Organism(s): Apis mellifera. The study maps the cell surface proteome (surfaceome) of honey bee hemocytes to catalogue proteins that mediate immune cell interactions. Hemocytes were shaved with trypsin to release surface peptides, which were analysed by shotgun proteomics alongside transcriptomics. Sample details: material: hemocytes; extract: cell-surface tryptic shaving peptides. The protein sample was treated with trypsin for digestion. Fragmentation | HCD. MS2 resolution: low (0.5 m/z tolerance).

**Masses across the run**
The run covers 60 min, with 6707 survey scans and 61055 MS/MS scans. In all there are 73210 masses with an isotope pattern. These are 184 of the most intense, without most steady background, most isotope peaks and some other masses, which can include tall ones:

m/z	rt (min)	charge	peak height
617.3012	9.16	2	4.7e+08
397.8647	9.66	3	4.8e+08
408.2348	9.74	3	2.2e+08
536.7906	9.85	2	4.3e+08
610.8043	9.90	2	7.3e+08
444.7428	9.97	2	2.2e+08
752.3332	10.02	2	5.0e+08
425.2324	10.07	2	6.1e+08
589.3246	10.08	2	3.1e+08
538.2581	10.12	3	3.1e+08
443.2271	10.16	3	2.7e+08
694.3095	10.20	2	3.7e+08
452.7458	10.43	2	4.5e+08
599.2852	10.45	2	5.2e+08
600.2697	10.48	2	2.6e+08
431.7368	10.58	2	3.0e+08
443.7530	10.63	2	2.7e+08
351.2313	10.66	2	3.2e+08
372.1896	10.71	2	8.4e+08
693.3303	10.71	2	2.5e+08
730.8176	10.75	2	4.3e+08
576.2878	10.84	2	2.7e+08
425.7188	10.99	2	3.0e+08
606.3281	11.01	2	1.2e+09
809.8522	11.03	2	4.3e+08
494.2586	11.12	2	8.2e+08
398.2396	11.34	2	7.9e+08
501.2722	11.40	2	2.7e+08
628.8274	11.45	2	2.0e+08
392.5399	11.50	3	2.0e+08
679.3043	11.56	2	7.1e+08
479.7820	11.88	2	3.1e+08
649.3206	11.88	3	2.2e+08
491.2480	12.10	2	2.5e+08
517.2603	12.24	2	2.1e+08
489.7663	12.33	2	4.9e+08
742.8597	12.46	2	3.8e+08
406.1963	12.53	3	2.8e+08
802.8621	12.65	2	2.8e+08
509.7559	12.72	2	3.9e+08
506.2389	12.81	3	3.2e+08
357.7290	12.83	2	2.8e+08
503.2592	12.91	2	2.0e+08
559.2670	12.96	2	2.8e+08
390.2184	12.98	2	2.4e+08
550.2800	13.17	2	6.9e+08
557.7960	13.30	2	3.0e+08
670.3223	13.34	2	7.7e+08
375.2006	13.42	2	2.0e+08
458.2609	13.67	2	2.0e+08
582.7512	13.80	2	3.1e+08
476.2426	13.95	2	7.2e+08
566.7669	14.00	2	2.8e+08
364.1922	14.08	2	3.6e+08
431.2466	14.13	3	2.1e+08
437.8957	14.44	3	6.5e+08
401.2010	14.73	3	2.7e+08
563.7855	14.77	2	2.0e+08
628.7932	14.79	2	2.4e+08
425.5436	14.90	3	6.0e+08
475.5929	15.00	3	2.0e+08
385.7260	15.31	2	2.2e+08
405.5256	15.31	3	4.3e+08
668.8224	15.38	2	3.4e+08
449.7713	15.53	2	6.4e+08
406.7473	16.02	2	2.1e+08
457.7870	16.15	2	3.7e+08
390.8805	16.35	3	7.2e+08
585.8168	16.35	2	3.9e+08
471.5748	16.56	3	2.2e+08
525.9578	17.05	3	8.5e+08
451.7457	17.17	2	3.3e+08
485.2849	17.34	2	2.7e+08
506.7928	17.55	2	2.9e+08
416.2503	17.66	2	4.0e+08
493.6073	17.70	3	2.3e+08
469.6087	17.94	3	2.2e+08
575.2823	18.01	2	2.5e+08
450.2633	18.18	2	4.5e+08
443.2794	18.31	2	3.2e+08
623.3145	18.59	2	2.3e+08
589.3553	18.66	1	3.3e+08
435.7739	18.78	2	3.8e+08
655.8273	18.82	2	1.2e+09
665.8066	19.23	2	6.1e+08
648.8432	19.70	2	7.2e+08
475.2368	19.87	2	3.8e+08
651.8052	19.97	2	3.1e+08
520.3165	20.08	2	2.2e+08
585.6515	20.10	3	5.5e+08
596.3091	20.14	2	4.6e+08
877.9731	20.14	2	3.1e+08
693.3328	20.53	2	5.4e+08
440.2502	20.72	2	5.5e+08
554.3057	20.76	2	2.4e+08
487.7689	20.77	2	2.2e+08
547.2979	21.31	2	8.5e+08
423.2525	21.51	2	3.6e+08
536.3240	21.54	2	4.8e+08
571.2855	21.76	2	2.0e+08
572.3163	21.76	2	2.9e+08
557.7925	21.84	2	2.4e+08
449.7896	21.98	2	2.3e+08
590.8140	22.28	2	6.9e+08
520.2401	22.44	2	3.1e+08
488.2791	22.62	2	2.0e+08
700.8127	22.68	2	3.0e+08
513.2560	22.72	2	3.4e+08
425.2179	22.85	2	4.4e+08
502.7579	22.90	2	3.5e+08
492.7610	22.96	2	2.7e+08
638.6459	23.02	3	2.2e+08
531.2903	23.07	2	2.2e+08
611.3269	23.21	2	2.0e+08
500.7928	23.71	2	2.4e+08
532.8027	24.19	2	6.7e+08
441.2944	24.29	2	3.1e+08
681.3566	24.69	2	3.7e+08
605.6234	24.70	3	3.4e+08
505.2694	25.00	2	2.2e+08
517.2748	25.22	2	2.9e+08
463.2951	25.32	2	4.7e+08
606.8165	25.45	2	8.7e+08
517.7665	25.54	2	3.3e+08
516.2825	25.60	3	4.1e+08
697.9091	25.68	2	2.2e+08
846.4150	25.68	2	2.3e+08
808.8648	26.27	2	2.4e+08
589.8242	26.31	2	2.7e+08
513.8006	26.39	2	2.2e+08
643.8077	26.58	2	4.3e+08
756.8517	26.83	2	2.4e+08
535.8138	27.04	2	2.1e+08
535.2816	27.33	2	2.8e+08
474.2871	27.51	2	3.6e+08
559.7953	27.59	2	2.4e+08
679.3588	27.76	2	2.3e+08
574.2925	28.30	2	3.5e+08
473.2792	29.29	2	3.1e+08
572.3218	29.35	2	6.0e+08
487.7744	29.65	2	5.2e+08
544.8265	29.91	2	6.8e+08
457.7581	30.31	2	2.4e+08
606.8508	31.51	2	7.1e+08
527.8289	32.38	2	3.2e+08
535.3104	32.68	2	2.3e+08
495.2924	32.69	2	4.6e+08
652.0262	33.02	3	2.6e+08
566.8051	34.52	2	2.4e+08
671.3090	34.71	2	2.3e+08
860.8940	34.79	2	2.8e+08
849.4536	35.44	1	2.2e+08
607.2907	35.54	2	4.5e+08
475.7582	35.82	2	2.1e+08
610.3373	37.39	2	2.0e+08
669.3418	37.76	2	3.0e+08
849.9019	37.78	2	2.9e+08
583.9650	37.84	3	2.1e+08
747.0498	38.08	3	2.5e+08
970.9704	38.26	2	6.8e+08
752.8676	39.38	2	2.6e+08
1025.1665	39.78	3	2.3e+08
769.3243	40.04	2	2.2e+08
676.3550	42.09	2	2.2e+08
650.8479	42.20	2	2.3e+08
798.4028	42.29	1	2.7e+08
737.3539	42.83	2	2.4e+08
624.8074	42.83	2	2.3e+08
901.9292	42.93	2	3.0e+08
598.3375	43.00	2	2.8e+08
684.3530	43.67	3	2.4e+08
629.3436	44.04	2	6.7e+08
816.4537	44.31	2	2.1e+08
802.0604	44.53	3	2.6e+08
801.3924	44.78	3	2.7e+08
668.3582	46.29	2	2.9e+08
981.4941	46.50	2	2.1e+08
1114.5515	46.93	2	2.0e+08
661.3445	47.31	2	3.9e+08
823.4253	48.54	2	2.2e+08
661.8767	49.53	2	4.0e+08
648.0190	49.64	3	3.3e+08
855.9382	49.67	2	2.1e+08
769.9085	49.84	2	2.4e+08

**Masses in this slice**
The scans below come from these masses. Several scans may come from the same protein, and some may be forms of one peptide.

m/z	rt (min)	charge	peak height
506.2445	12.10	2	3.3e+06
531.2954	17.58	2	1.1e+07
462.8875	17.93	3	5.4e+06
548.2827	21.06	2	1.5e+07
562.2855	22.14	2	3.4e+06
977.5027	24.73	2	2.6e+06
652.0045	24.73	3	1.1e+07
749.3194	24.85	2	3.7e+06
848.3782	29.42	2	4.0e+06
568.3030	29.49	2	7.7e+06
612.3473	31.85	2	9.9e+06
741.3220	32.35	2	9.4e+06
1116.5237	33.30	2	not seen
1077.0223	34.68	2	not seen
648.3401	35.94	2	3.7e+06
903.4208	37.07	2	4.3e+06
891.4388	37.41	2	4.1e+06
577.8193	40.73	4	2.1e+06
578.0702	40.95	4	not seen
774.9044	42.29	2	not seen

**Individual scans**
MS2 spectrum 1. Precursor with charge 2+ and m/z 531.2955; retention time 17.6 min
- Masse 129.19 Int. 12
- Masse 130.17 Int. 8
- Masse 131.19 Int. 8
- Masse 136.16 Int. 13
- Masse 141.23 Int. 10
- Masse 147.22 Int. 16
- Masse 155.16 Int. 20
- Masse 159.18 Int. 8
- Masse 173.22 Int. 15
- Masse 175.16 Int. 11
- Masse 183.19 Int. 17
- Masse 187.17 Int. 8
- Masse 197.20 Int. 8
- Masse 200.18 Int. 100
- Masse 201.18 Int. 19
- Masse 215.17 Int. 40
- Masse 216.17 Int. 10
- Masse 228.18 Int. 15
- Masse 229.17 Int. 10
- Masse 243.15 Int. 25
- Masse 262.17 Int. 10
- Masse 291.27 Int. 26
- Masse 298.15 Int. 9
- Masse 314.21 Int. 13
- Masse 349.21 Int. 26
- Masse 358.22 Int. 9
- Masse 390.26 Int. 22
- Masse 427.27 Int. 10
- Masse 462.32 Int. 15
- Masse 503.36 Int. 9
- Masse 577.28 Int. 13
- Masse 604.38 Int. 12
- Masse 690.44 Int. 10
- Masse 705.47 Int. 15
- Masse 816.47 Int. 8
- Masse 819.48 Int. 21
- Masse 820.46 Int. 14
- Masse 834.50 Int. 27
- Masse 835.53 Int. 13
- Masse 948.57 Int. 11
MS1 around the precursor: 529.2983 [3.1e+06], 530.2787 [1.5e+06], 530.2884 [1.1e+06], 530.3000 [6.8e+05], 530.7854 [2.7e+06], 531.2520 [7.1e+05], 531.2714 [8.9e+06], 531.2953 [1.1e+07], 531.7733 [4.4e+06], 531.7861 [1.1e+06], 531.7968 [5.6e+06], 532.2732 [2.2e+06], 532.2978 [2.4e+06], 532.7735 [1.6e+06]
Identified fragments: 129.19 = y1-H2O | 147.22 = y1 | 200.18 = a2 | 228.18 = b2 | 291.27 = y3 | 390.26 = y4 | 503.36 = y5 | 604.38 = y6 | 705.47 = y7 | 816.47 = y8-H2O | 834.50 = y8 | 835.53 = y8 iso1
First choice: NIETTIVGSK
Reliability: 99%
Other possibilities: n/a
Protein: protein-glutamine gamma-glutamyltransferase (LOC409425, A0A7M7L9D1)

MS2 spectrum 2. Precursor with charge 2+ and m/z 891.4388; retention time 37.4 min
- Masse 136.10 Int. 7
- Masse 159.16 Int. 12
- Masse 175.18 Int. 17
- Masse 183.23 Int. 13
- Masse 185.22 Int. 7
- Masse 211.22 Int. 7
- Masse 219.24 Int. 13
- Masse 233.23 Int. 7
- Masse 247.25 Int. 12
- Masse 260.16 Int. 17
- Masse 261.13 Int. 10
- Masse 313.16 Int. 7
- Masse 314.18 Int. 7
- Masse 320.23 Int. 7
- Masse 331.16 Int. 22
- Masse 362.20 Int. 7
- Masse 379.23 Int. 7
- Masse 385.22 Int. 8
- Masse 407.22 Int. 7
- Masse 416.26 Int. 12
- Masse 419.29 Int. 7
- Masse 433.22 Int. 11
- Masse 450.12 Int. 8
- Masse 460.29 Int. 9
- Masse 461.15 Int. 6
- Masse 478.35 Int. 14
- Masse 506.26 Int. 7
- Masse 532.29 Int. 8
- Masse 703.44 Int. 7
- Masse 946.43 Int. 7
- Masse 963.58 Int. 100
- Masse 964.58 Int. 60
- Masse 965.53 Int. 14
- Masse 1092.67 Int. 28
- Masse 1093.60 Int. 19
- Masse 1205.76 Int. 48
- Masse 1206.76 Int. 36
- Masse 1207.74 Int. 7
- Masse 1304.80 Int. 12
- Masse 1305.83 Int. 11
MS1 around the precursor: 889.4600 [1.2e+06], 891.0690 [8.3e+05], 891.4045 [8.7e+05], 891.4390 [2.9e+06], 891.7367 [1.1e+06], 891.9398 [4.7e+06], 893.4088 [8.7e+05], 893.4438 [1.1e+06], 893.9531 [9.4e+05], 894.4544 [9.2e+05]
Identified fragments: 136.10 = Y immonium | 159.16 = b2 | 175.18 = y1 | 313.16 = b4-H2O | 314.18 = b4-NH3 | 331.16 = b4 | 416.26 = y3 | 460.29 = b5-H2O | 478.35 = b5 | 703.44 = y6 | 946.43 = y8-NH3 | 963.58 = y8 | 964.58 = y8 iso1 | 1092.67 = y9 | 1093.60 = y9 iso1 | 1205.76 = y10 | 1206.76 = y10 iso1 | 1304.80 = y11 | 1305.83 = y11 iso1
First choice: ASGDFVLEPYASEQLR
Reliability: 99%
Other possibilities: n/a
Protein: protein-glutamine gamma-glutamyltransferase (LOC409425, A0A7M7L9D1)

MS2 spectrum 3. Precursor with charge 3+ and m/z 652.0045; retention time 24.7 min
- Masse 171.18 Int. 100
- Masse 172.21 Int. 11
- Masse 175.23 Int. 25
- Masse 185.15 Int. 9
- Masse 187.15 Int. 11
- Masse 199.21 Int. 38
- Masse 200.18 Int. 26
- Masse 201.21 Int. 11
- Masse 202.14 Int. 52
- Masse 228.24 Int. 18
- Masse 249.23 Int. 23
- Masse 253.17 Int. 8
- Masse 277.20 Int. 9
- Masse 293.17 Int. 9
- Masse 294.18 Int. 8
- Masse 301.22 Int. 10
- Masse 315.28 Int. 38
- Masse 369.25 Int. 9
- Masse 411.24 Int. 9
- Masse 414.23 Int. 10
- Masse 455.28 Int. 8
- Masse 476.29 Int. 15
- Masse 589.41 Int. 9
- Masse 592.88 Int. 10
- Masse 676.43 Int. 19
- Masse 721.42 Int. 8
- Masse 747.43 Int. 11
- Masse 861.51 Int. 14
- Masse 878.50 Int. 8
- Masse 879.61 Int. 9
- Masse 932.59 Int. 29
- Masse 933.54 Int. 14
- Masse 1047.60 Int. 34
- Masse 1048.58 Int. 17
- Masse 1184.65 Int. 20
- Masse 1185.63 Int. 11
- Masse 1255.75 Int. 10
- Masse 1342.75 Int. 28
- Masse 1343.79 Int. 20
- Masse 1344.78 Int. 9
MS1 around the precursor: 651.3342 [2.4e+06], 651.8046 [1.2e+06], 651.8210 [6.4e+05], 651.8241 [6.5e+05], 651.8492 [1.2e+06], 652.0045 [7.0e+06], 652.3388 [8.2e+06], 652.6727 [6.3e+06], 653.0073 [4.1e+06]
Identified fragments: 171.18 = a2 | 175.23 = y1 | 199.21 = b2 | 476.29 = y4 | 589.41 = y5 | 592.88 = y11++ | 676.43 = y6 | 721.42 = y14++ | 747.43 = y7 | 861.51 = y8 | 878.50 = y17++ | 932.59 = y9 | 933.54 = y9 iso1 | 1047.60 = y10 | 1048.58 = y10 iso1 | 1184.65 = y11 | 1185.63 = y11 iso1 | 1255.75 = y12 | 1342.75 = y13 | 1343.79 = y13 iso1
First choice: VVSNLVSAHDANASLSVDR
Reliability: 99%
Other possibilities: n/a
Protein: protein-glutamine gamma-glutamyltransferase (LOC409425, A0A7M7L9D1)

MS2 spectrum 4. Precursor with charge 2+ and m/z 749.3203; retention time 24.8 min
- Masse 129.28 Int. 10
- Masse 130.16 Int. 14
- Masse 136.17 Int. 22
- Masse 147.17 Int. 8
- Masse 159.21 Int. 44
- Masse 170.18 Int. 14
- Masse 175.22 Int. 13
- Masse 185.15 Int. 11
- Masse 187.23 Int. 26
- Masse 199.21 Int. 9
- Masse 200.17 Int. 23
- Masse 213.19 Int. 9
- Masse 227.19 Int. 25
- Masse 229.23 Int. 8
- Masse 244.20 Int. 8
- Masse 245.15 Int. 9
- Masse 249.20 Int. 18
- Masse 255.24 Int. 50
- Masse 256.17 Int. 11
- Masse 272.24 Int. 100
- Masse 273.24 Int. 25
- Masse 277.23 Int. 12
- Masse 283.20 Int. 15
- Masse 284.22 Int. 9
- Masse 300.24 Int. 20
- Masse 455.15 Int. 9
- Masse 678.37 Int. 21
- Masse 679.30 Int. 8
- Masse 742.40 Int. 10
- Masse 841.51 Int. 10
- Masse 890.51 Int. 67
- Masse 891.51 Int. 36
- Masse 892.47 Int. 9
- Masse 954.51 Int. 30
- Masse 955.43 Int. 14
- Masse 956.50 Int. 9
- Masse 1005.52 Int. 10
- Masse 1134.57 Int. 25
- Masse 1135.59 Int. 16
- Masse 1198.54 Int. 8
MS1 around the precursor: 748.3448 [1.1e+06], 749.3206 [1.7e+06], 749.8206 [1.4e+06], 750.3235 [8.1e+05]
Identified fragments: 175.22 = y1 | 272.24 = a2 | 300.24 = b2 | 742.40 = y6 | 954.51 = y8 | 955.43 = y8 iso1 | 1198.54 = y10
First choice: WIEDPDSEM[+15.9949]GFR
Reliability: 90%
Other possibilities: n/a
Protein: protein-glutamine gamma-glutamyltransferase (LOC409425, A0A7M7L9D1)

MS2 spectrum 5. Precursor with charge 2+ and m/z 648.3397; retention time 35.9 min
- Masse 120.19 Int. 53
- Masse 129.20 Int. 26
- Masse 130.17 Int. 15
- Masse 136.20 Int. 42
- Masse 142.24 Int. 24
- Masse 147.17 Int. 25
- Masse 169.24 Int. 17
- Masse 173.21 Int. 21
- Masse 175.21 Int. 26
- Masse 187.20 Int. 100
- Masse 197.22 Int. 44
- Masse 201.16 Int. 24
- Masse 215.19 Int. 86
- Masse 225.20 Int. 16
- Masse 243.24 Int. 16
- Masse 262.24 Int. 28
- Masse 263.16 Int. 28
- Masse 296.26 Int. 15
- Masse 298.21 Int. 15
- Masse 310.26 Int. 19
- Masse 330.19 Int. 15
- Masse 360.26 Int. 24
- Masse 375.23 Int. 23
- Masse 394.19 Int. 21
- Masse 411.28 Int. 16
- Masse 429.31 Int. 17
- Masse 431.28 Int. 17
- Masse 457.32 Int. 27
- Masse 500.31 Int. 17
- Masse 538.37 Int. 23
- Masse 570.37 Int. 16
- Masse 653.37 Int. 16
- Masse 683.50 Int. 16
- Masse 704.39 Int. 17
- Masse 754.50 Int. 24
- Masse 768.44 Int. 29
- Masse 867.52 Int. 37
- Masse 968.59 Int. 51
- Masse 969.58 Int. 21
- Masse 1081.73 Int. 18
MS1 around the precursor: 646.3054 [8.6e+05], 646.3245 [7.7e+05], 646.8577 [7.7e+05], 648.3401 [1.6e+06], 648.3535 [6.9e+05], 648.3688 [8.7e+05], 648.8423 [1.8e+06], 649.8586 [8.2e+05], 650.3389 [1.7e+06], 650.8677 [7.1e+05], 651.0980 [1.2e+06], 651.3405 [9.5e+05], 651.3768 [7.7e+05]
Identified fragments: 129.20 = y1-H2O | 136.20 = Y immonium | 147.17 = y1 | 187.20 = a2 | 197.22 = b2-H2O | 215.19 = b2 | 262.24 = y2 | 310.26 = b3-H2O | 375.23 = y3 | 411.28 = b4-H2O | 429.31 = b4 | 538.37 = y4 | 653.37 = y5 | 768.44 = y6 | 867.52 = y7 | 968.59 = y8 | 969.58 = y8 iso1 | 1081.73 = y9
First choice: LTITVDDYLDK
Reliability: 99%
Other possibilities: n/a
Protein: protein-glutamine gamma-glutamyltransferase (LOC409425, A0A7M7L9D1)

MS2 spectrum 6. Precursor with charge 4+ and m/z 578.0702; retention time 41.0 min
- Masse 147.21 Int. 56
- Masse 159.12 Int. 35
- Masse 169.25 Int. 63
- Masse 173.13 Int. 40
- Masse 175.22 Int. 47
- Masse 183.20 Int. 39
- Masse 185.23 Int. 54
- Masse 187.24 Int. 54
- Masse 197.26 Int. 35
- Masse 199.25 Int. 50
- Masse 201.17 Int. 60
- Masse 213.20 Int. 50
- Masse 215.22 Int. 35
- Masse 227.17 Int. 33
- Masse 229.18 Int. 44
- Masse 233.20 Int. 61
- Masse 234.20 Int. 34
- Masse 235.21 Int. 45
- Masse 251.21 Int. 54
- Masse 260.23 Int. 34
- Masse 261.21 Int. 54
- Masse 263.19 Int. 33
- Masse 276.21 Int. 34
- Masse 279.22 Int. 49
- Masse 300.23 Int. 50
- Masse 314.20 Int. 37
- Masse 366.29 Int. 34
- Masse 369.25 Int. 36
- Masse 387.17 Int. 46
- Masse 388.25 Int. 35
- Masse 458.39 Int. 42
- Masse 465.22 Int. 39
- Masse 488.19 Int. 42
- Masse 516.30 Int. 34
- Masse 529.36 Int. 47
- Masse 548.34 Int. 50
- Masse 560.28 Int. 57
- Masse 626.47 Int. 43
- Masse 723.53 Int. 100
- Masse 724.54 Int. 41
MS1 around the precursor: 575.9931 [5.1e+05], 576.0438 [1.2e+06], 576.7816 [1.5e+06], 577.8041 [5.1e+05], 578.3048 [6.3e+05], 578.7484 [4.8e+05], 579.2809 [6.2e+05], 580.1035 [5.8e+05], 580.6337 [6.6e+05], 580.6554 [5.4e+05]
Identified fragments: 175.22 = y1 | 251.21 = b2 | 458.39 = y4 | 529.36 = y5 | 626.47 = y6 | 723.53 = y7 | 724.54 = y7 iso1
First choice: LHHTINYELVHLDPPAAVLR as its M+1 isotope
Reliability: 90%
Other possibilities: n/a
Protein: protein-glutamine gamma-glutamyltransferase (LOC409425, A0A7M7L9D1)

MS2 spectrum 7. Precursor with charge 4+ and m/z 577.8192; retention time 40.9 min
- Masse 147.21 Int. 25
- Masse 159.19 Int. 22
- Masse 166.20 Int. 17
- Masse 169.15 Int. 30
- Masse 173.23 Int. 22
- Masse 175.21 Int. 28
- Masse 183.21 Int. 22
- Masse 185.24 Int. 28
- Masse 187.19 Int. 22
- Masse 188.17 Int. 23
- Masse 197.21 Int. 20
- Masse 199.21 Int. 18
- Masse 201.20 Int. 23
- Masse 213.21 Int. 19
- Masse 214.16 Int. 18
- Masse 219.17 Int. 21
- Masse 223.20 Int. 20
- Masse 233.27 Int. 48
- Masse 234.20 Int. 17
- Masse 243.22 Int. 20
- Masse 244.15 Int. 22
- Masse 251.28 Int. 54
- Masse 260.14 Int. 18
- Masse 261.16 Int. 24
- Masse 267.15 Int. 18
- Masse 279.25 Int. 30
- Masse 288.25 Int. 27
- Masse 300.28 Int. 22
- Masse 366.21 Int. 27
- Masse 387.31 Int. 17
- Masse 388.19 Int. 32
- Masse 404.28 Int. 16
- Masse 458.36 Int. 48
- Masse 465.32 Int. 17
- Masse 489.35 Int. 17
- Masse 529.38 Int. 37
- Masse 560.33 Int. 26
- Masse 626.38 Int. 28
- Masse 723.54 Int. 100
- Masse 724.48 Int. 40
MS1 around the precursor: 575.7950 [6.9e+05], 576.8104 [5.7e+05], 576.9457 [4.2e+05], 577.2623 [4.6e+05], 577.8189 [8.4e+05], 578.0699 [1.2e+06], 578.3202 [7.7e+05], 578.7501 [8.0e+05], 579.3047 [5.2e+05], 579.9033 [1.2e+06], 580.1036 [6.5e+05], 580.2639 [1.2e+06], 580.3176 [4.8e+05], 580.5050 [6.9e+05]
Identified fragments: 175.21 = y1 | 223.20 = a2 | 233.27 = b2-H2O | 251.28 = b2 | 288.25 = y2 | 387.31 = y3 | 388.19 = b3 | 458.36 = y4 | 489.35 = b4 | 529.38 = y5 | 626.38 = y6 | 723.54 = y7 | 724.48 = y7 iso1
First choice: LHHTINYELVHLDPPAAVLR
Reliability: 99%
Other possibilities: n/a
Protein: protein-glutamine gamma-glutamyltransferase (LOC409425, A0A7M7L9D1)

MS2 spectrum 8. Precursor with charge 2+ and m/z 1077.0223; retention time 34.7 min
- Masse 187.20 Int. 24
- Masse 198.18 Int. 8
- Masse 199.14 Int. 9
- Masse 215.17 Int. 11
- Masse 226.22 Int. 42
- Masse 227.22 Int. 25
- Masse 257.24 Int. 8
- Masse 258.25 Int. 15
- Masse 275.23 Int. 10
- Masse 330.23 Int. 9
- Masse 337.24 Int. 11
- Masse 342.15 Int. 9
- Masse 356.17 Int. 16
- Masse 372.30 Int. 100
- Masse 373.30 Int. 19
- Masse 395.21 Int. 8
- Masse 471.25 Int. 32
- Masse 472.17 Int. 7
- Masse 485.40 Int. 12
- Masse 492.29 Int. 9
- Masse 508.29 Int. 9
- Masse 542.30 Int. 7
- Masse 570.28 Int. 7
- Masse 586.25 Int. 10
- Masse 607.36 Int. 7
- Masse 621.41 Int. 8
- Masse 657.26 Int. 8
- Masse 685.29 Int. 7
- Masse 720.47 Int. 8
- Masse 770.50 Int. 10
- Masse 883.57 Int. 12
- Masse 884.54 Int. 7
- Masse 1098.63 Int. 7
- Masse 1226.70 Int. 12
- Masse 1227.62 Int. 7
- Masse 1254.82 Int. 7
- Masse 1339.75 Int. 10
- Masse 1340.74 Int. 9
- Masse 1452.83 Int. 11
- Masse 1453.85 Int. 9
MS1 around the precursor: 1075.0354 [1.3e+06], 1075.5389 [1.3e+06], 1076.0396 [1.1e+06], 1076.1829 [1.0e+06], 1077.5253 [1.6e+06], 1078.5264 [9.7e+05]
Identified fragments: 187.20 = a2 | 198.18 = b2-NH3 | 215.17 = b2 | 257.24 = y2-H2O | 258.25 = y2-NH3 | 275.23 = y2 | 330.23 = b3 | 372.30 = y3 | 373.30 = y3 iso1 | 485.40 = y4 | 657.26 = a6 | 685.29 = b6 | 1254.82 = y10
First choice: DVDPEEDVYVEHQLIPQK
Reliability: 90%
Other possibilities: n/a
Protein: protein-glutamine gamma-glutamyltransferase (LOC409425, A0A7M7L9D1)

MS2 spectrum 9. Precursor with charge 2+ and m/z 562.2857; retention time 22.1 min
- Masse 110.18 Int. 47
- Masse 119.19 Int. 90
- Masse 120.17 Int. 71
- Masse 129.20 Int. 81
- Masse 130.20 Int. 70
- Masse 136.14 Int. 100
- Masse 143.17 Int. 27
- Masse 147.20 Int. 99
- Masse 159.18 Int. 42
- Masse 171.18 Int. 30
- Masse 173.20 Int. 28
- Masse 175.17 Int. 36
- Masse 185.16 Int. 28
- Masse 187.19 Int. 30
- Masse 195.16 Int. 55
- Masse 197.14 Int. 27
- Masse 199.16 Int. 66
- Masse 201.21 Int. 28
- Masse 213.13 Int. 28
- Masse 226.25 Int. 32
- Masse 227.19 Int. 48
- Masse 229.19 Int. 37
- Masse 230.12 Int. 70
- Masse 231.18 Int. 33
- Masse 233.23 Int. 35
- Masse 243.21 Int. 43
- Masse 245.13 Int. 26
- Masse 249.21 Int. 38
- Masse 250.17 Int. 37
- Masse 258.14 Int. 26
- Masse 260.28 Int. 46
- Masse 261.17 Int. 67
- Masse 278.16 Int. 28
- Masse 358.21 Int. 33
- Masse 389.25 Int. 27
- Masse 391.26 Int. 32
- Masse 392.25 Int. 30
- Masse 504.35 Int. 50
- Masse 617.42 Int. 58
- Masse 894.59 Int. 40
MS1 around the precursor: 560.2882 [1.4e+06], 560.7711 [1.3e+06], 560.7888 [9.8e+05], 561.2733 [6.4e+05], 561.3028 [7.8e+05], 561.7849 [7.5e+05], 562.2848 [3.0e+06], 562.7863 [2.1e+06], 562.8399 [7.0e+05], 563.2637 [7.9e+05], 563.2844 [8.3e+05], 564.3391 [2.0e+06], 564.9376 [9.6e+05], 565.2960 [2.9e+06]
Identified fragments: 129.20 = y1-H2O | 136.14 = Y immonium | 147.20 = y1 | 213.13 = b2-NH3 | 230.12 = b2 | 260.28 = y2 | 389.25 = y3 | 504.35 = y4 | 617.42 = y5 | 894.59 = y7
First choice: TQNYLDEIK
Reliability: 98%
Other possibilities: n/a
Protein: Prefoldin subunit 4 (102656136, A0A7M7GL97)

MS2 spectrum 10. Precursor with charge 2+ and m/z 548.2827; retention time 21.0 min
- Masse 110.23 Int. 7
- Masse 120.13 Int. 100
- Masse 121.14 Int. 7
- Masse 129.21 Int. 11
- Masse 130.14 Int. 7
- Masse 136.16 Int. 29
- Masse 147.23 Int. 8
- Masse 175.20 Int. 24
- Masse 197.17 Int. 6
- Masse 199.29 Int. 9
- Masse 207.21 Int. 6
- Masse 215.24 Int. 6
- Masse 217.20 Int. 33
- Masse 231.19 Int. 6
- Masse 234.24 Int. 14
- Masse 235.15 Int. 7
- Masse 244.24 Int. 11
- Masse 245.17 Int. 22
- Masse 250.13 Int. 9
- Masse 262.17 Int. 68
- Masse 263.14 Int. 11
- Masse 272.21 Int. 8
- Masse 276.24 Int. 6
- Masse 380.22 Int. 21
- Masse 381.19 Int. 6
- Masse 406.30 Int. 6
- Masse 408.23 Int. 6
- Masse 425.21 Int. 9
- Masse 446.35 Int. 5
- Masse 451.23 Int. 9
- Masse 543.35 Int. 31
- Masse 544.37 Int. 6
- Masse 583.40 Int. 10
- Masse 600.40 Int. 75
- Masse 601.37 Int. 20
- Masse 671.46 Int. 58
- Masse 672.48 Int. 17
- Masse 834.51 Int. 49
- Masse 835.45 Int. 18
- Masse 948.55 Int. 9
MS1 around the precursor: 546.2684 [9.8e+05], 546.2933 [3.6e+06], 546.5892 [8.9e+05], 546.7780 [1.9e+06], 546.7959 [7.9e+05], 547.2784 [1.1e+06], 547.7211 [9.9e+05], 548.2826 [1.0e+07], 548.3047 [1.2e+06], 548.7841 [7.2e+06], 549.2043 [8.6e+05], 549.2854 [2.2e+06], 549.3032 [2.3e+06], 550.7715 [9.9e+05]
Identified fragments: 136.16 = Y immonium | 175.20 = y1 | 234.24 = a2 | 244.24 = b2-H2O | 245.17 = b2-NH3 | 262.17 = b2 | 272.21 = y5++ | 276.24 = y2 | 408.23 = b3-NH3 | 425.21 = b3 | 446.35 = y4 | 543.35 = y5 | 544.37 = y5 iso1 | 583.40 = y6-NH3 | 600.40 = y6 | 601.37 = y6 iso1 | 671.46 = y7 | 672.48 = y7 iso1 | 834.51 = y8 | 835.45 = y8 iso1 | 948.55 = y9
First choice: FNYAGPGLTR
Reliability: 99%
Other possibilities: n/a
Protein: protein-glutamine gamma-glutamyltransferase (LOC409425, A0A7M7L9D1)

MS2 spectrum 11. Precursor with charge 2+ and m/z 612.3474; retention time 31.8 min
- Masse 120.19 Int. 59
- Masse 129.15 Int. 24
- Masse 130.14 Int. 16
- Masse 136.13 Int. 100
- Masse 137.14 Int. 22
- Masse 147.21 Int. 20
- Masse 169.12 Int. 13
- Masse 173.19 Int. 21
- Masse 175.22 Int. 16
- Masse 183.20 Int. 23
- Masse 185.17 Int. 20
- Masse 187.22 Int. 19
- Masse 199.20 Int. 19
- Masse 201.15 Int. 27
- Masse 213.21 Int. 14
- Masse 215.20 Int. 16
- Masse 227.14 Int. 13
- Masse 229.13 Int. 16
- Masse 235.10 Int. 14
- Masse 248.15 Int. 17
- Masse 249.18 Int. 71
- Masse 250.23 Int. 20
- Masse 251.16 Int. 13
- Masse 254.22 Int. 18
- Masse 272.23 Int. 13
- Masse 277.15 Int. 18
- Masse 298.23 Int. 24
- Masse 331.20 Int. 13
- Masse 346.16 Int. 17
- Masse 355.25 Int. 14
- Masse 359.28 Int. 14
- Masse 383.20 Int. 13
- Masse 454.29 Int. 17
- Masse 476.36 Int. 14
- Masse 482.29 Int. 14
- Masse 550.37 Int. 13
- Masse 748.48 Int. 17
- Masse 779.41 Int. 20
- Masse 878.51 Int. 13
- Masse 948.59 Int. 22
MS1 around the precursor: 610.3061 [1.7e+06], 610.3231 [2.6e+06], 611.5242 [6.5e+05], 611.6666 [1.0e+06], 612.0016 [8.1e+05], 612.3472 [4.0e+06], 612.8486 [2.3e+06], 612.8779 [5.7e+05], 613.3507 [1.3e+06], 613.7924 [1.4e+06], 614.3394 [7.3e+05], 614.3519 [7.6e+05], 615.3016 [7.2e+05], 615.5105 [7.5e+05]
Identified fragments: 129.15 = y1-H2O | 136.13 = Y immonium | 147.21 = y1 | 248.15 = y2 | 249.18 = a2 | 277.15 = b2 | 346.16 = b3-H2O | 359.28 = y3-H2O | 476.36 = y4 | 748.48 = b7
First choice: LYSIATVVETK
Reliability: 90%
Other possibilities: n/a
Protein: protein-glutamine gamma-glutamyltransferase (LOC409425, A0A7M7L9D1)

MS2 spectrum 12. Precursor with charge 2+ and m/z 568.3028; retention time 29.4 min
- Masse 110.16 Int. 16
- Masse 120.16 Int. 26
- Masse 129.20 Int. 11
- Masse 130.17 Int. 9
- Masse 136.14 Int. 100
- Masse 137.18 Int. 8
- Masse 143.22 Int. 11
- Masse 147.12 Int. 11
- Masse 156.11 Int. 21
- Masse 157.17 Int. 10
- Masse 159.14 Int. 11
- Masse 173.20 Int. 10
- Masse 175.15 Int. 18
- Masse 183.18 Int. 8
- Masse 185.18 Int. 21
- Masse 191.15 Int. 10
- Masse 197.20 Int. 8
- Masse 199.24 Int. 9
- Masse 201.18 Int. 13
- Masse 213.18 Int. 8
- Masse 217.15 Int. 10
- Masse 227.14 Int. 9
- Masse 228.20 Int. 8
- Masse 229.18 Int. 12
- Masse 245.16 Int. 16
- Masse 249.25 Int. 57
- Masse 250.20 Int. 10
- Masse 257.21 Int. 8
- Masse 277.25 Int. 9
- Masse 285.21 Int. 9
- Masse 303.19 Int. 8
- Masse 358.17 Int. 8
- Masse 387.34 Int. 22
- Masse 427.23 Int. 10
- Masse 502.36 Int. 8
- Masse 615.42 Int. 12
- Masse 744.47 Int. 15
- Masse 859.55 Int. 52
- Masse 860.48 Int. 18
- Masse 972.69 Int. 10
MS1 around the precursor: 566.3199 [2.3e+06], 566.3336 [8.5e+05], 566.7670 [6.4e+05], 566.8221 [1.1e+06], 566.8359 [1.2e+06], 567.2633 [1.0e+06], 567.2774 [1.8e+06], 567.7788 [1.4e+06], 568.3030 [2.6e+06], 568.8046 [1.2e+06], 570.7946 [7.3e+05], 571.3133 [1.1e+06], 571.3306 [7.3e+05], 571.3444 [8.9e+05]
Identified fragments: 175.15 = y1 | 249.25 = a2 | 257.21 = y2-NH3 | 277.25 = b2 | 387.34 = y3 | 502.36 = y4 | 615.42 = y5 | 744.47 = y6 | 859.55 = y7 | 860.48 = y7 iso1 | 972.69 = y8
First choice: YIDEIDIVR
Reliability: 99%
Other possibilities: n/a
Protein: protein-glutamine gamma-glutamyltransferase (LOC409425, A0A7M7L9D1)

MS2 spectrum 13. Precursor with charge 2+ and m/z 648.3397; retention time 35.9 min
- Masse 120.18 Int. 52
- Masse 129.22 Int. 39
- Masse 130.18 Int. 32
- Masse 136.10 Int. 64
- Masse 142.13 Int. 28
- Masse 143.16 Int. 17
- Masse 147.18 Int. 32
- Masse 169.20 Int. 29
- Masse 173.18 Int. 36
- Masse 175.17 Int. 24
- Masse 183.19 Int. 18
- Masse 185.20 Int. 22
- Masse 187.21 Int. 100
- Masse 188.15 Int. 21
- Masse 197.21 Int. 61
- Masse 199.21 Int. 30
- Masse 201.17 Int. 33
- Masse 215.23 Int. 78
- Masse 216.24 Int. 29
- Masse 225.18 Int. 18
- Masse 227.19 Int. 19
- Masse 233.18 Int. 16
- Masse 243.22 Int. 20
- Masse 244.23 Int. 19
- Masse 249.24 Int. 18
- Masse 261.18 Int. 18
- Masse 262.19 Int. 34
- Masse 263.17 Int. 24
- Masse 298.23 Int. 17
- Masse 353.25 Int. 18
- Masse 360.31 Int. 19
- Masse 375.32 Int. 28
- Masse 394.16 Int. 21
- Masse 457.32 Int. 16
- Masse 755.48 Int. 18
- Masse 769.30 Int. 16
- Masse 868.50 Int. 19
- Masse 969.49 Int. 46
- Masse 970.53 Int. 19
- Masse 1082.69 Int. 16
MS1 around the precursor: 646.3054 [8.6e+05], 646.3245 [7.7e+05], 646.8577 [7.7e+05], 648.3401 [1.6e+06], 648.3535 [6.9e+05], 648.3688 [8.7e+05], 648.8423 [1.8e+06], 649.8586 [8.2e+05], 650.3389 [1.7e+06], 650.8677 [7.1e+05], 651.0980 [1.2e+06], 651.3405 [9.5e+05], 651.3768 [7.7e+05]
Same precursor as scan 5 and at about the same time. Shared peaks include scan 5's b2, y1, y2 and y3.
Identified fragments: 129.22 = y1-H2O | 136.10 = Y immonium | 147.18 = y1 | 187.21 = a2 | 197.21 = b2-H2O | 215.23 = b2 | 262.19 = y2 | 375.32 = y3
First choice: LTITVDDYLDK
Reliability: 90%
Other possibilities: n/a
Protein: protein-glutamine gamma-glutamyltransferase (LOC409425, A0A7M7L9D1)

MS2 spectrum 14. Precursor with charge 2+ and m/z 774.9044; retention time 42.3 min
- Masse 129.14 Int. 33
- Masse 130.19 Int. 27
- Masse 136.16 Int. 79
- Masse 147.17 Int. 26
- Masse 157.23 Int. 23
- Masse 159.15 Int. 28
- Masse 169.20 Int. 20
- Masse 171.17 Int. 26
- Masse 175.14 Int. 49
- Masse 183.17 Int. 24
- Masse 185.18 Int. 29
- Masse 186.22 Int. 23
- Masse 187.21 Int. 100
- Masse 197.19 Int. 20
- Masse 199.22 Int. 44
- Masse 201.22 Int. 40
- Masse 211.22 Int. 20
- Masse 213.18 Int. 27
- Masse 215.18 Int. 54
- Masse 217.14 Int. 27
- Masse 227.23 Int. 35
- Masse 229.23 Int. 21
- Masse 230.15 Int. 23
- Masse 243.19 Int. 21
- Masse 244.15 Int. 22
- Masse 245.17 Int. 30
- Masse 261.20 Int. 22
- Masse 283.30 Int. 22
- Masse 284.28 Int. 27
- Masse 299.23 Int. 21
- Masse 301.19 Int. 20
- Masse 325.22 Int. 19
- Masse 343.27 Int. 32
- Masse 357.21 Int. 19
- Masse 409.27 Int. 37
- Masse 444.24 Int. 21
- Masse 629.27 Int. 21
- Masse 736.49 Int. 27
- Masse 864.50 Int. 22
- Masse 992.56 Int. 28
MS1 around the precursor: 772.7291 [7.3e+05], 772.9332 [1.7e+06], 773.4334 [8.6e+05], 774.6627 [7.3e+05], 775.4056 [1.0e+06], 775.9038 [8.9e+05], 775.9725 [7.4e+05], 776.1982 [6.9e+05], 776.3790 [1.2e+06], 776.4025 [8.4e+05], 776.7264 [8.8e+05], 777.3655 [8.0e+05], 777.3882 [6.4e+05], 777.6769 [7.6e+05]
Identified fragments: 136.16 = Y immonium | 157.23 = y1-H2O | 175.14 = y1 | 187.21 = a2 | 197.19 = b2-H2O | 215.18 = b2 | 229.23 = y2-NH3 | 301.19 = a3 | 409.27 = y3 | 444.24 = b4 | 736.49 = y6 | 864.50 = y7 | 992.56 = y8
First choice: TLNDIQQIVDYAR
Reliability: 99%
Other possibilities: n/a
Protein: Beta-hexosaminidase (LOC726818, A0A7M7GQ31)

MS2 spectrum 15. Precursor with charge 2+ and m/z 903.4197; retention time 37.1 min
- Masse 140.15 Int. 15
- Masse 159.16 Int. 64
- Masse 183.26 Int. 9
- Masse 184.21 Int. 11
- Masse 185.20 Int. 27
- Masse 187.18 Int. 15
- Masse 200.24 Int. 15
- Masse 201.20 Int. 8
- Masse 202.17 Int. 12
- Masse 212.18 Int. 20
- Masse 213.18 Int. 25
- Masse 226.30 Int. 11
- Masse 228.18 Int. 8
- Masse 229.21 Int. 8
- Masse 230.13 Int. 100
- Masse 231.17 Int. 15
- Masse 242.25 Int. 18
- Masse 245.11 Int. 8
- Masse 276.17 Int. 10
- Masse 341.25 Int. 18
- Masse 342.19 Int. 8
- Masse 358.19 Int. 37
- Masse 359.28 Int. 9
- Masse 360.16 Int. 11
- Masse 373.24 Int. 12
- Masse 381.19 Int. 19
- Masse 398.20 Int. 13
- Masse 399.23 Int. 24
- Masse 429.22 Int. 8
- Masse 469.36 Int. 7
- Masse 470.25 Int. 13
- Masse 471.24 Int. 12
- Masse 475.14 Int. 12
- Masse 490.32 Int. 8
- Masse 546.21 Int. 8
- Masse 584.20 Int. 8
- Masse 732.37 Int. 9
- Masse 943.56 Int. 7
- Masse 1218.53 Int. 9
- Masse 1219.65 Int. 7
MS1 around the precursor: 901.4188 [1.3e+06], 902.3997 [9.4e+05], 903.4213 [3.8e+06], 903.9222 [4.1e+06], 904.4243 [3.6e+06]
Identified fragments: 159.16 = W immonium | 202.17 = a2 | 212.18 = b2-H2O or y2-H2O | 213.18 = b2-NH3 or y2-NH3 | 230.13 = y2 or b2 | 341.25 = y3-NH3 | 358.19 = y3 | 359.28 = y3 iso1 | 398.20 = b3-H2O | 399.23 = b3-NH3 | 469.36 = b4-H2O | 470.25 = b4-NH3 | 584.20 = b5-H2O | 1218.53 = b10-H2O | 1219.65 = b10-H2O iso1
First choice: QTWADEDDFQVLKPN
Reliability: 60%
Other possibilities: n/a
Protein: protein-glutamine gamma-glutamyltransferase (LOC409425, A0A7M7L9D1), if the peptide is right

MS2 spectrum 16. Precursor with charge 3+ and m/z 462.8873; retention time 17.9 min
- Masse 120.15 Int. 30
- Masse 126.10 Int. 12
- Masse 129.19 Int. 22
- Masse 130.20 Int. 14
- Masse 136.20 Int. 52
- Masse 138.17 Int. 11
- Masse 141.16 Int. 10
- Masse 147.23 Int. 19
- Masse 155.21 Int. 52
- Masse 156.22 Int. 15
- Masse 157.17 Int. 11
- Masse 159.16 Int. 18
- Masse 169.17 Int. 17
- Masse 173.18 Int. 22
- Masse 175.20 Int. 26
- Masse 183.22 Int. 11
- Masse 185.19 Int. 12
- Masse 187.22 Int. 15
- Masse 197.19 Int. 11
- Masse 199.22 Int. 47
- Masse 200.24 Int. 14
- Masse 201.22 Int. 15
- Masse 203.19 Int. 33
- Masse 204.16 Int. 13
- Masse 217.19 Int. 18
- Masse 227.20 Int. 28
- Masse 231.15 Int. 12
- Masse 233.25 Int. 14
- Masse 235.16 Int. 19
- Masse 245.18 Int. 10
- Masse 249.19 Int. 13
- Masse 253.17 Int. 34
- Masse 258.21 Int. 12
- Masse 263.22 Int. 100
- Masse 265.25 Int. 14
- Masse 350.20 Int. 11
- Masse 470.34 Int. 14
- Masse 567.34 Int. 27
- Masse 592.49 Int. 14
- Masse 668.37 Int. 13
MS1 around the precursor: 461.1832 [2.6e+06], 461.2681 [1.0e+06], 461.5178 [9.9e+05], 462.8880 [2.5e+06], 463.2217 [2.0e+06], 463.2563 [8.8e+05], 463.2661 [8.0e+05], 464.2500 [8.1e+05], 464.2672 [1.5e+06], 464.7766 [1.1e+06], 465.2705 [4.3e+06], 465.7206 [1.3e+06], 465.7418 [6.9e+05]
Identified fragments: 120.15 = F immonium | 175.20 = y1 | 203.19 = a2 | 231.15 = b2 | 258.21 = y2-H2O | 470.34 = y4 | 567.34 = y5 | 668.37 = y6
First choice: VMPEFDTPGHTR
Reliability: 99%
Other possibilities: n/a
Protein: Beta-hexosaminidase (LOC726818, A0A7M7GQ31)

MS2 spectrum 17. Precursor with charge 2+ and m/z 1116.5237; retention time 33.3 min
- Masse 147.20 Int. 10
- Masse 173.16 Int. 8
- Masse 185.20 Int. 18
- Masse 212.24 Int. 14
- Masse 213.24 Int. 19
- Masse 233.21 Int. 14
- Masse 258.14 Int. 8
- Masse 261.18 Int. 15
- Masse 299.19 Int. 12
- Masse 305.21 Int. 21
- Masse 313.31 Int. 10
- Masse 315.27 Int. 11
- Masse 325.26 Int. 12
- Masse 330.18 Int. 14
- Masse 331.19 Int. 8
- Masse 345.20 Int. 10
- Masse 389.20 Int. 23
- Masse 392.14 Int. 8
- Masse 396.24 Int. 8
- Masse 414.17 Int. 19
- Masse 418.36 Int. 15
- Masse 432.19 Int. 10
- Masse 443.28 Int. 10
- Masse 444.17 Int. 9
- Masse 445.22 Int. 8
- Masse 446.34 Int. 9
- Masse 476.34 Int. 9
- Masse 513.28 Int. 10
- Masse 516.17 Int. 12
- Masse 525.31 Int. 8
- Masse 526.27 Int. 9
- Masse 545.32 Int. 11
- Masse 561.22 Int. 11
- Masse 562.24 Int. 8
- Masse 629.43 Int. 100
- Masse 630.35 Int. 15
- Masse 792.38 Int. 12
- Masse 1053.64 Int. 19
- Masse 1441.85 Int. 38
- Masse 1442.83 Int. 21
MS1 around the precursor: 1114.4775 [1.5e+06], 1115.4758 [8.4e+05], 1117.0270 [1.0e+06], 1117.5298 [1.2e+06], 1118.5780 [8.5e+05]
Identified fragments: 147.20 = y1 | 185.20 = a2 | 213.24 = b2 | 305.21 = y3 | 418.36 = y4 | 443.28 = b4 | 629.43 = y6 | 630.35 = y6 iso1 | 792.38 = y7 | 1053.64 = y10 | 1441.85 = y13 | 1442.83 = y13 iso1
First choice: IVDDNSFPYQSSSYPNLSAK
Reliability: 90%
Other possibilities: n/a
Protein: Beta-hexosaminidase (LOC726818, A0A7M7GQ31)

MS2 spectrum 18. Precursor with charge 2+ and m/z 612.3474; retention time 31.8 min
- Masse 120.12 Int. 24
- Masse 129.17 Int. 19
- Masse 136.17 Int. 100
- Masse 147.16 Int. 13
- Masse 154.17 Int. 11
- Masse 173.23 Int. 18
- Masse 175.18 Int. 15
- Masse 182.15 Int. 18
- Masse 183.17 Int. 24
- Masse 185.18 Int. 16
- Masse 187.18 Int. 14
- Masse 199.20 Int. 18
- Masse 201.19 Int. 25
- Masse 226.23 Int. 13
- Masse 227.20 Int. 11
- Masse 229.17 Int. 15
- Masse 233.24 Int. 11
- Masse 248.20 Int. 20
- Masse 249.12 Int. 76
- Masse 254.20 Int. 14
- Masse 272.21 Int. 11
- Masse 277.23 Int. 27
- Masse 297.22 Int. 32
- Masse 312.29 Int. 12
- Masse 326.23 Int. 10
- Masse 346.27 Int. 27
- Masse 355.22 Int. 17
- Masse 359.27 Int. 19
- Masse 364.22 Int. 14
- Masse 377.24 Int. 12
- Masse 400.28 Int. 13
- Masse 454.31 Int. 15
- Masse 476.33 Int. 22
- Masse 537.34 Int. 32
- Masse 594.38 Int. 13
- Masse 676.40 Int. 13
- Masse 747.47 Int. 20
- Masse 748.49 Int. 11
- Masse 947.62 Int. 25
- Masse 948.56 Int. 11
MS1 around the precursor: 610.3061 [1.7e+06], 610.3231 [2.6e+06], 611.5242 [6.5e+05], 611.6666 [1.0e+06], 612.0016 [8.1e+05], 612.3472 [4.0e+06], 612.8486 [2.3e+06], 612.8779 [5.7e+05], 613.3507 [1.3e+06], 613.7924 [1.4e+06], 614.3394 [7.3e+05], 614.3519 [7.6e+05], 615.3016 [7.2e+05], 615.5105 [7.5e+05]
The same precursor as scan 11 and at about the same time. Recurring here: scan 11's b2, y1, y2 and y4.
Identified fragments: 129.17 = y1-H2O | 136.17 = Y immonium | 147.16 = y1 | 248.20 = y2 | 249.12 = a2 | 277.23 = b2 | 346.27 = b3-H2O | 359.27 = y3-H2O | 364.22 = b3 | 377.24 = y3 | 476.33 = y4 | 676.40 = y6 | 747.47 = y7 | 947.62 = y9 | 948.56 = y9 iso1
First choice: LYSIATVVETK
Reliability: 99%
Other possibilities: n/a
Protein: protein-glutamine gamma-glutamyltransferase (LOC409425, A0A7M7L9D1)

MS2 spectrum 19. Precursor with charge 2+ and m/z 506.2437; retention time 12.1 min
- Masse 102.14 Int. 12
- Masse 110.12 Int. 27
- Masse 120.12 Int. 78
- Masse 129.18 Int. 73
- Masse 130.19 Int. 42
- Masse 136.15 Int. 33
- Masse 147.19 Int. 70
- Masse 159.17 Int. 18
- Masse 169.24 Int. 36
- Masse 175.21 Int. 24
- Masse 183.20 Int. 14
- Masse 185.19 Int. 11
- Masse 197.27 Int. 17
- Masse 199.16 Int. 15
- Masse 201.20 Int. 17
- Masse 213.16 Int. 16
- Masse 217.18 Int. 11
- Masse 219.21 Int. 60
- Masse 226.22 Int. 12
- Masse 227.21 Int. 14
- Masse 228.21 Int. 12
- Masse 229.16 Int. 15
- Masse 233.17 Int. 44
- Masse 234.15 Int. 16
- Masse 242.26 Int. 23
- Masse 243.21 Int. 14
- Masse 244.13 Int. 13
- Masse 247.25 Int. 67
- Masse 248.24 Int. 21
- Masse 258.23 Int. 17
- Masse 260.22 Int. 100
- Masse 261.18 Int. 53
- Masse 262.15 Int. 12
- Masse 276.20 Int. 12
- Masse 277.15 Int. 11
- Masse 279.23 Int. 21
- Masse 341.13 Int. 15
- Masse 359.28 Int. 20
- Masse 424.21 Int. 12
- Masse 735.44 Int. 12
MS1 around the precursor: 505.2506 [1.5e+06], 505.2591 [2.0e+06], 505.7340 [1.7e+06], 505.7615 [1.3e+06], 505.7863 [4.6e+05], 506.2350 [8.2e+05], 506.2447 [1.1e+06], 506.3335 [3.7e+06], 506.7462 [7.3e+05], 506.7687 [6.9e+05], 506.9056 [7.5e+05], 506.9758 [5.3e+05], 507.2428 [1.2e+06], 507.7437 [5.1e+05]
Identified fragments: 102.14 = a1 | 129.18 = y1-H2O | 136.15 = Y immonium | 147.19 = y1 | 233.17 = a2 | 242.26 = y2-H2O | 260.22 = y2 | 424.21 = b3
First choice: EMYEQALK
Reliability: 75%
Other possibilities: ADGYMDLVK (5%)
Another sequence also explains some of the peaks.
Protein: Disks large homolog 5 isoform X1 (LOC410178, A0A7M7R6W0), if the peptide is right

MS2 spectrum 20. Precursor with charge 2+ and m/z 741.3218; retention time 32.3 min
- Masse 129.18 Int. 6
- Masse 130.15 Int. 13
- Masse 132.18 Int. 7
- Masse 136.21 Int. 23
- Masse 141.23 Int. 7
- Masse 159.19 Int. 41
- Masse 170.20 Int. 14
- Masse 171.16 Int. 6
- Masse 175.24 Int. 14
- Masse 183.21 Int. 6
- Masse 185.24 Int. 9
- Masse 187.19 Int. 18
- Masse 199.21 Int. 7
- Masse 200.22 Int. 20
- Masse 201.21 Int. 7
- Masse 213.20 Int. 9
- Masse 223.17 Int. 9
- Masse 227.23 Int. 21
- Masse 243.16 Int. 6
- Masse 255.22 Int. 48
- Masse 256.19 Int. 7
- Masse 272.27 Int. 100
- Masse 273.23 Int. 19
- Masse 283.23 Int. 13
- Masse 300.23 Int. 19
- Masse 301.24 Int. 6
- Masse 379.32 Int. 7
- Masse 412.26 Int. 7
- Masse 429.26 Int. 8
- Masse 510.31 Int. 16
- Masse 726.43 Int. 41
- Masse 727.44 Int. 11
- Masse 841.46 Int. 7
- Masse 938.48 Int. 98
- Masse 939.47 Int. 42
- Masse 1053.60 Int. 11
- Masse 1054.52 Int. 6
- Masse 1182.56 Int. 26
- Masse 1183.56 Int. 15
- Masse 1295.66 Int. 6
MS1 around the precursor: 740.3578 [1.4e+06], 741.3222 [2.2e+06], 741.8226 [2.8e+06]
Against scan 4, this peptide measures about 16.00 Da lighter. Shared peaks include scan 4's b2 and y1. Moved by the same mass: that scan's y6 to 726.43, y8 to 938.48, y10 to 1182.56.
Identified fragments: 175.24 = y1 | 272.27 = a2 | 283.23 = b2-NH3 | 300.23 = b2 | 379.32 = y3 | 429.26 = b3 | 510.31 = y4 | 726.43 = y6 | 727.44 = y6 iso1 | 841.46 = y7 | 938.48 = y8 | 939.47 = y8 iso1 | 1053.60 = y9 | 1054.52 = y9 iso1 | 1182.56 = y10 | 1183.56 = y10 iso1 | 1295.66 = y11
First choice: WIEDPDSEMGFR
Reliability: 99%
Other possibilities: n/a
Protein: protein-glutamine gamma-glutamyltransferase (LOC409425, A0A7M7L9D1)

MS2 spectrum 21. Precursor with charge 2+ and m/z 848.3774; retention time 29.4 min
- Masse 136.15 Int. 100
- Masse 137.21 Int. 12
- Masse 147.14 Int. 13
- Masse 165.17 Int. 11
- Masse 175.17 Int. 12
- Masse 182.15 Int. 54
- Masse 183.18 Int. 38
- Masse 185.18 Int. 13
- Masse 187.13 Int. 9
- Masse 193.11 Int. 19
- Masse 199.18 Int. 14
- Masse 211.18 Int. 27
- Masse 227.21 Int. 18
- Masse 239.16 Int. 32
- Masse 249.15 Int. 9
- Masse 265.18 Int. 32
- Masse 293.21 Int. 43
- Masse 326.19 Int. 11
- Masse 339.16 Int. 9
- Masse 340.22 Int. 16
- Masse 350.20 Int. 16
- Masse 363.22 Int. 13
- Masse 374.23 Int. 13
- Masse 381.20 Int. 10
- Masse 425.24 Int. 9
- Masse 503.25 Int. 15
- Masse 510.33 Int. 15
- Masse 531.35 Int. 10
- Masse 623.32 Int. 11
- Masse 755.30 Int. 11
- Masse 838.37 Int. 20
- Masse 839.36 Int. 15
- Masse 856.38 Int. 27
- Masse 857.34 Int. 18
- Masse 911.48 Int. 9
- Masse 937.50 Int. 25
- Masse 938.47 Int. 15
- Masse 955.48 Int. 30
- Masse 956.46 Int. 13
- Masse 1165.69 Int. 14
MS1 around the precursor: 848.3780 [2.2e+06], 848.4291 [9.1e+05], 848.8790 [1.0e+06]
Identified fragments: -
First choice: no peptide assigned

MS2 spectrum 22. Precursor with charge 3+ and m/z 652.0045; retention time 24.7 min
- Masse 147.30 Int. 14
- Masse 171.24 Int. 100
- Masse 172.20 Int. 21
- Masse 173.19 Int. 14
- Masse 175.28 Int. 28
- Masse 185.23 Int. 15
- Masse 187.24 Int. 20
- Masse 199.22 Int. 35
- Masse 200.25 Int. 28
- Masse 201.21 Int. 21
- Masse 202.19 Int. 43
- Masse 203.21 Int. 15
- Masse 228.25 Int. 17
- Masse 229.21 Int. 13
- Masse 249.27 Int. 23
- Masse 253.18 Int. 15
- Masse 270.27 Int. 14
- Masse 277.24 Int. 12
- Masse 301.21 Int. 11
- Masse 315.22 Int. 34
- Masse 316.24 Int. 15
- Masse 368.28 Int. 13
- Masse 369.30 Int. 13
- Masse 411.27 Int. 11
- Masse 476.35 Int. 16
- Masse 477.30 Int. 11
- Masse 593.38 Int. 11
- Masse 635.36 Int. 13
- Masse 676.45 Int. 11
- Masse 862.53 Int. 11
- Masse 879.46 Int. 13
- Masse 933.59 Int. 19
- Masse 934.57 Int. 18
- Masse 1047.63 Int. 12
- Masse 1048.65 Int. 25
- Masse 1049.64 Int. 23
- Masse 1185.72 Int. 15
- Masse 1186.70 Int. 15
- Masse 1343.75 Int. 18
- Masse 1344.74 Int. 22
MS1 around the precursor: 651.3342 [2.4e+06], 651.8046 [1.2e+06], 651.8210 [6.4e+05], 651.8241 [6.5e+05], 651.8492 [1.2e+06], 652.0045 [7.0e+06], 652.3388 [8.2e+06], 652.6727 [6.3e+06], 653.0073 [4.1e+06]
Same precursor as scan 3 and at about the same time. The peaks in common include scan 3's b2, y1, y4, y6 and y10.
Identified fragments: 171.24 = a2 | 175.28 = y1 | 199.22 = b2 | 476.35 = y4 | 676.45 = y6 | 1047.63 = y10
First choice: VVSNLVSAHDANASLSVDR
Reliability: 90%
Other possibilities: n/a
Protein: protein-glutamine gamma-glutamyltransferase (LOC409425, A0A7M7L9D1)

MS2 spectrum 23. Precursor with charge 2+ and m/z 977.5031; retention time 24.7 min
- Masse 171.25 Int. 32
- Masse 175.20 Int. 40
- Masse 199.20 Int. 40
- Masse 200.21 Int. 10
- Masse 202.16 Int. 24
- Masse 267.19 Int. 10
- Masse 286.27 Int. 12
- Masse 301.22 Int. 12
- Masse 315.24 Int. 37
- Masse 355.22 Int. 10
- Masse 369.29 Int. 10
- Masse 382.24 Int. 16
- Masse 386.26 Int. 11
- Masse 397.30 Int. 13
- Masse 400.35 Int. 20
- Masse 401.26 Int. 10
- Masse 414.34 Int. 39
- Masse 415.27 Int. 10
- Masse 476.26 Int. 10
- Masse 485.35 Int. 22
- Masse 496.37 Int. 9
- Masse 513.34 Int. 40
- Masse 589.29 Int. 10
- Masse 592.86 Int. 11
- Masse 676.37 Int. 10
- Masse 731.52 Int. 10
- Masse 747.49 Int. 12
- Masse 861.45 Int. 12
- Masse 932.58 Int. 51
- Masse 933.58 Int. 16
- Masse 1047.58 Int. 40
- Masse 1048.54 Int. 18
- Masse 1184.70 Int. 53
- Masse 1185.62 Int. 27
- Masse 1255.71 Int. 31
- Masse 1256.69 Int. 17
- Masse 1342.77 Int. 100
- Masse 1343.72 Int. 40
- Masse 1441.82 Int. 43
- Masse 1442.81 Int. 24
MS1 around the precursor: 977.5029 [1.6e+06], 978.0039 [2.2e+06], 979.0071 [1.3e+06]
Same neutral mass as scan 3, at another charge and at about the same time. The peaks in common include scan 3's y7, y8, y9, y10, y11, y11++, y12 and y13.
Identified fragments: 171.25 = a2 | 175.20 = y1 | 199.20 = b2 | 286.27 = b3 | 382.24 = b4-H2O | 400.35 = b4 | 476.26 = y4 | 485.35 = a5 | 496.37 = b5-NH3 | 513.34 = b5 | 589.29 = y5 | 592.86 = y11++ | 676.37 = y6 | 747.49 = y7 | 861.45 = y8 | 932.58 = y9 | 933.58 = y9 iso1 | 1047.58 = y10 | 1048.54 = y10 iso1 | 1184.70 = y11 | 1185.62 = y11 iso1 | 1255.71 = y12 | 1256.69 = y12 iso1 | 1342.77 = y13 | 1343.72 = y13 iso1 | 1441.82 = y14 | 1442.81 = y14 iso1
First choice: VVSNLVSAHDANASLSVDR
Reliability: 99%
Other possibilities: n/a
Protein: protein-glutamine gamma-glutamyltransferase (LOC409425, A0A7M7L9D1)

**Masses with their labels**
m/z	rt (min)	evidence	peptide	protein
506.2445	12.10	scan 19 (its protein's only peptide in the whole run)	EMYEQALK (uncertain)	Disks large homolog 5 isoform X1 (A0A7M7R6W0), if the peptide is right (rests on one peptide)
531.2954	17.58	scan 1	NIETTIVGSK	protein-glutamine gamma-glutamyltransferase (A0A7M7L9D1)
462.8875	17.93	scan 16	VMPEFDTPGHTR	Beta-hexosaminidase (A0A7M7GQ31)
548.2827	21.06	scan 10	FNYAGPGLTR	protein-glutamine gamma-glutamyltransferase (A0A7M7L9D1)
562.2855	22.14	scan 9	TQNYLDEIK	Prefoldin subunit 4 (A0A7M7GL97)
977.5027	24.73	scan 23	VVSNLVSAHDANASLSVDR	protein-glutamine gamma-glutamyltransferase (A0A7M7L9D1)
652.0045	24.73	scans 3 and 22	VVSNLVSAHDANASLSVDR	protein-glutamine gamma-glutamyltransferase (A0A7M7L9D1)
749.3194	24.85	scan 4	WIEDPDSEM[+15.9949]GFR	protein-glutamine gamma-glutamyltransferase (A0A7M7L9D1)
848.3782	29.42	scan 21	not assigned	-
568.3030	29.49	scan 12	YIDEIDIVR	protein-glutamine gamma-glutamyltransferase (A0A7M7L9D1)
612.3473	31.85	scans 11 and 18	LYSIATVVETK	protein-glutamine gamma-glutamyltransferase (A0A7M7L9D1)
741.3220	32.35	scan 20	WIEDPDSEMGFR	protein-glutamine gamma-glutamyltransferase (A0A7M7L9D1)
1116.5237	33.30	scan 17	IVDDNSFPYQSSSYPNLSAK	Beta-hexosaminidase (A0A7M7GQ31)
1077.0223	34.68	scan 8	DVDPEEDVYVEHQLIPQK	protein-glutamine gamma-glutamyltransferase (A0A7M7L9D1)
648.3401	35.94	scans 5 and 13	LTITVDDYLDK	protein-glutamine gamma-glutamyltransferase (A0A7M7L9D1)
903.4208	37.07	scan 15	QTWADEDDFQVLKPN (uncertain)	protein-glutamine gamma-glutamyltransferase (A0A7M7L9D1), if the peptide is right
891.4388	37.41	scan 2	ASGDFVLEPYASEQLR	protein-glutamine gamma-glutamyltransferase (A0A7M7L9D1)
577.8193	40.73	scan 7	LHHTINYELVHLDPPAAVLR	protein-glutamine gamma-glutamyltransferase (A0A7M7L9D1)
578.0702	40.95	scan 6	LHHTINYELVHLDPPAAVLR as its M+1 isotope	protein-glutamine gamma-glutamyltransferase (A0A7M7L9D1)
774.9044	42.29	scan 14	TLNDIQQIVDYAR	Beta-hexosaminidase (A0A7M7GQ31)

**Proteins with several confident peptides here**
- Scans 1, 2, 3, 4, 5, 6, 7, 8, 10, 11, 12, 13, 18, 20, 22 and 23: 10 peptides of protein-glutamine gamma-glutamyltransferase (LOC409425, A0A7M7L9D1). These scans cover residues 22-41, 56-64, 128-137, 303-321, 416-427, 554-580, 589-599, 648-657 and 665-682 of its 713 residues. Scan 15 may belong here too.
- Scans 14, 16 and 17: 3 peptides of Beta-hexosaminidase (LOC726818, A0A7M7GQ31). These scans cover residues 251-270, 280-292 and 298-309 of its 565 residues.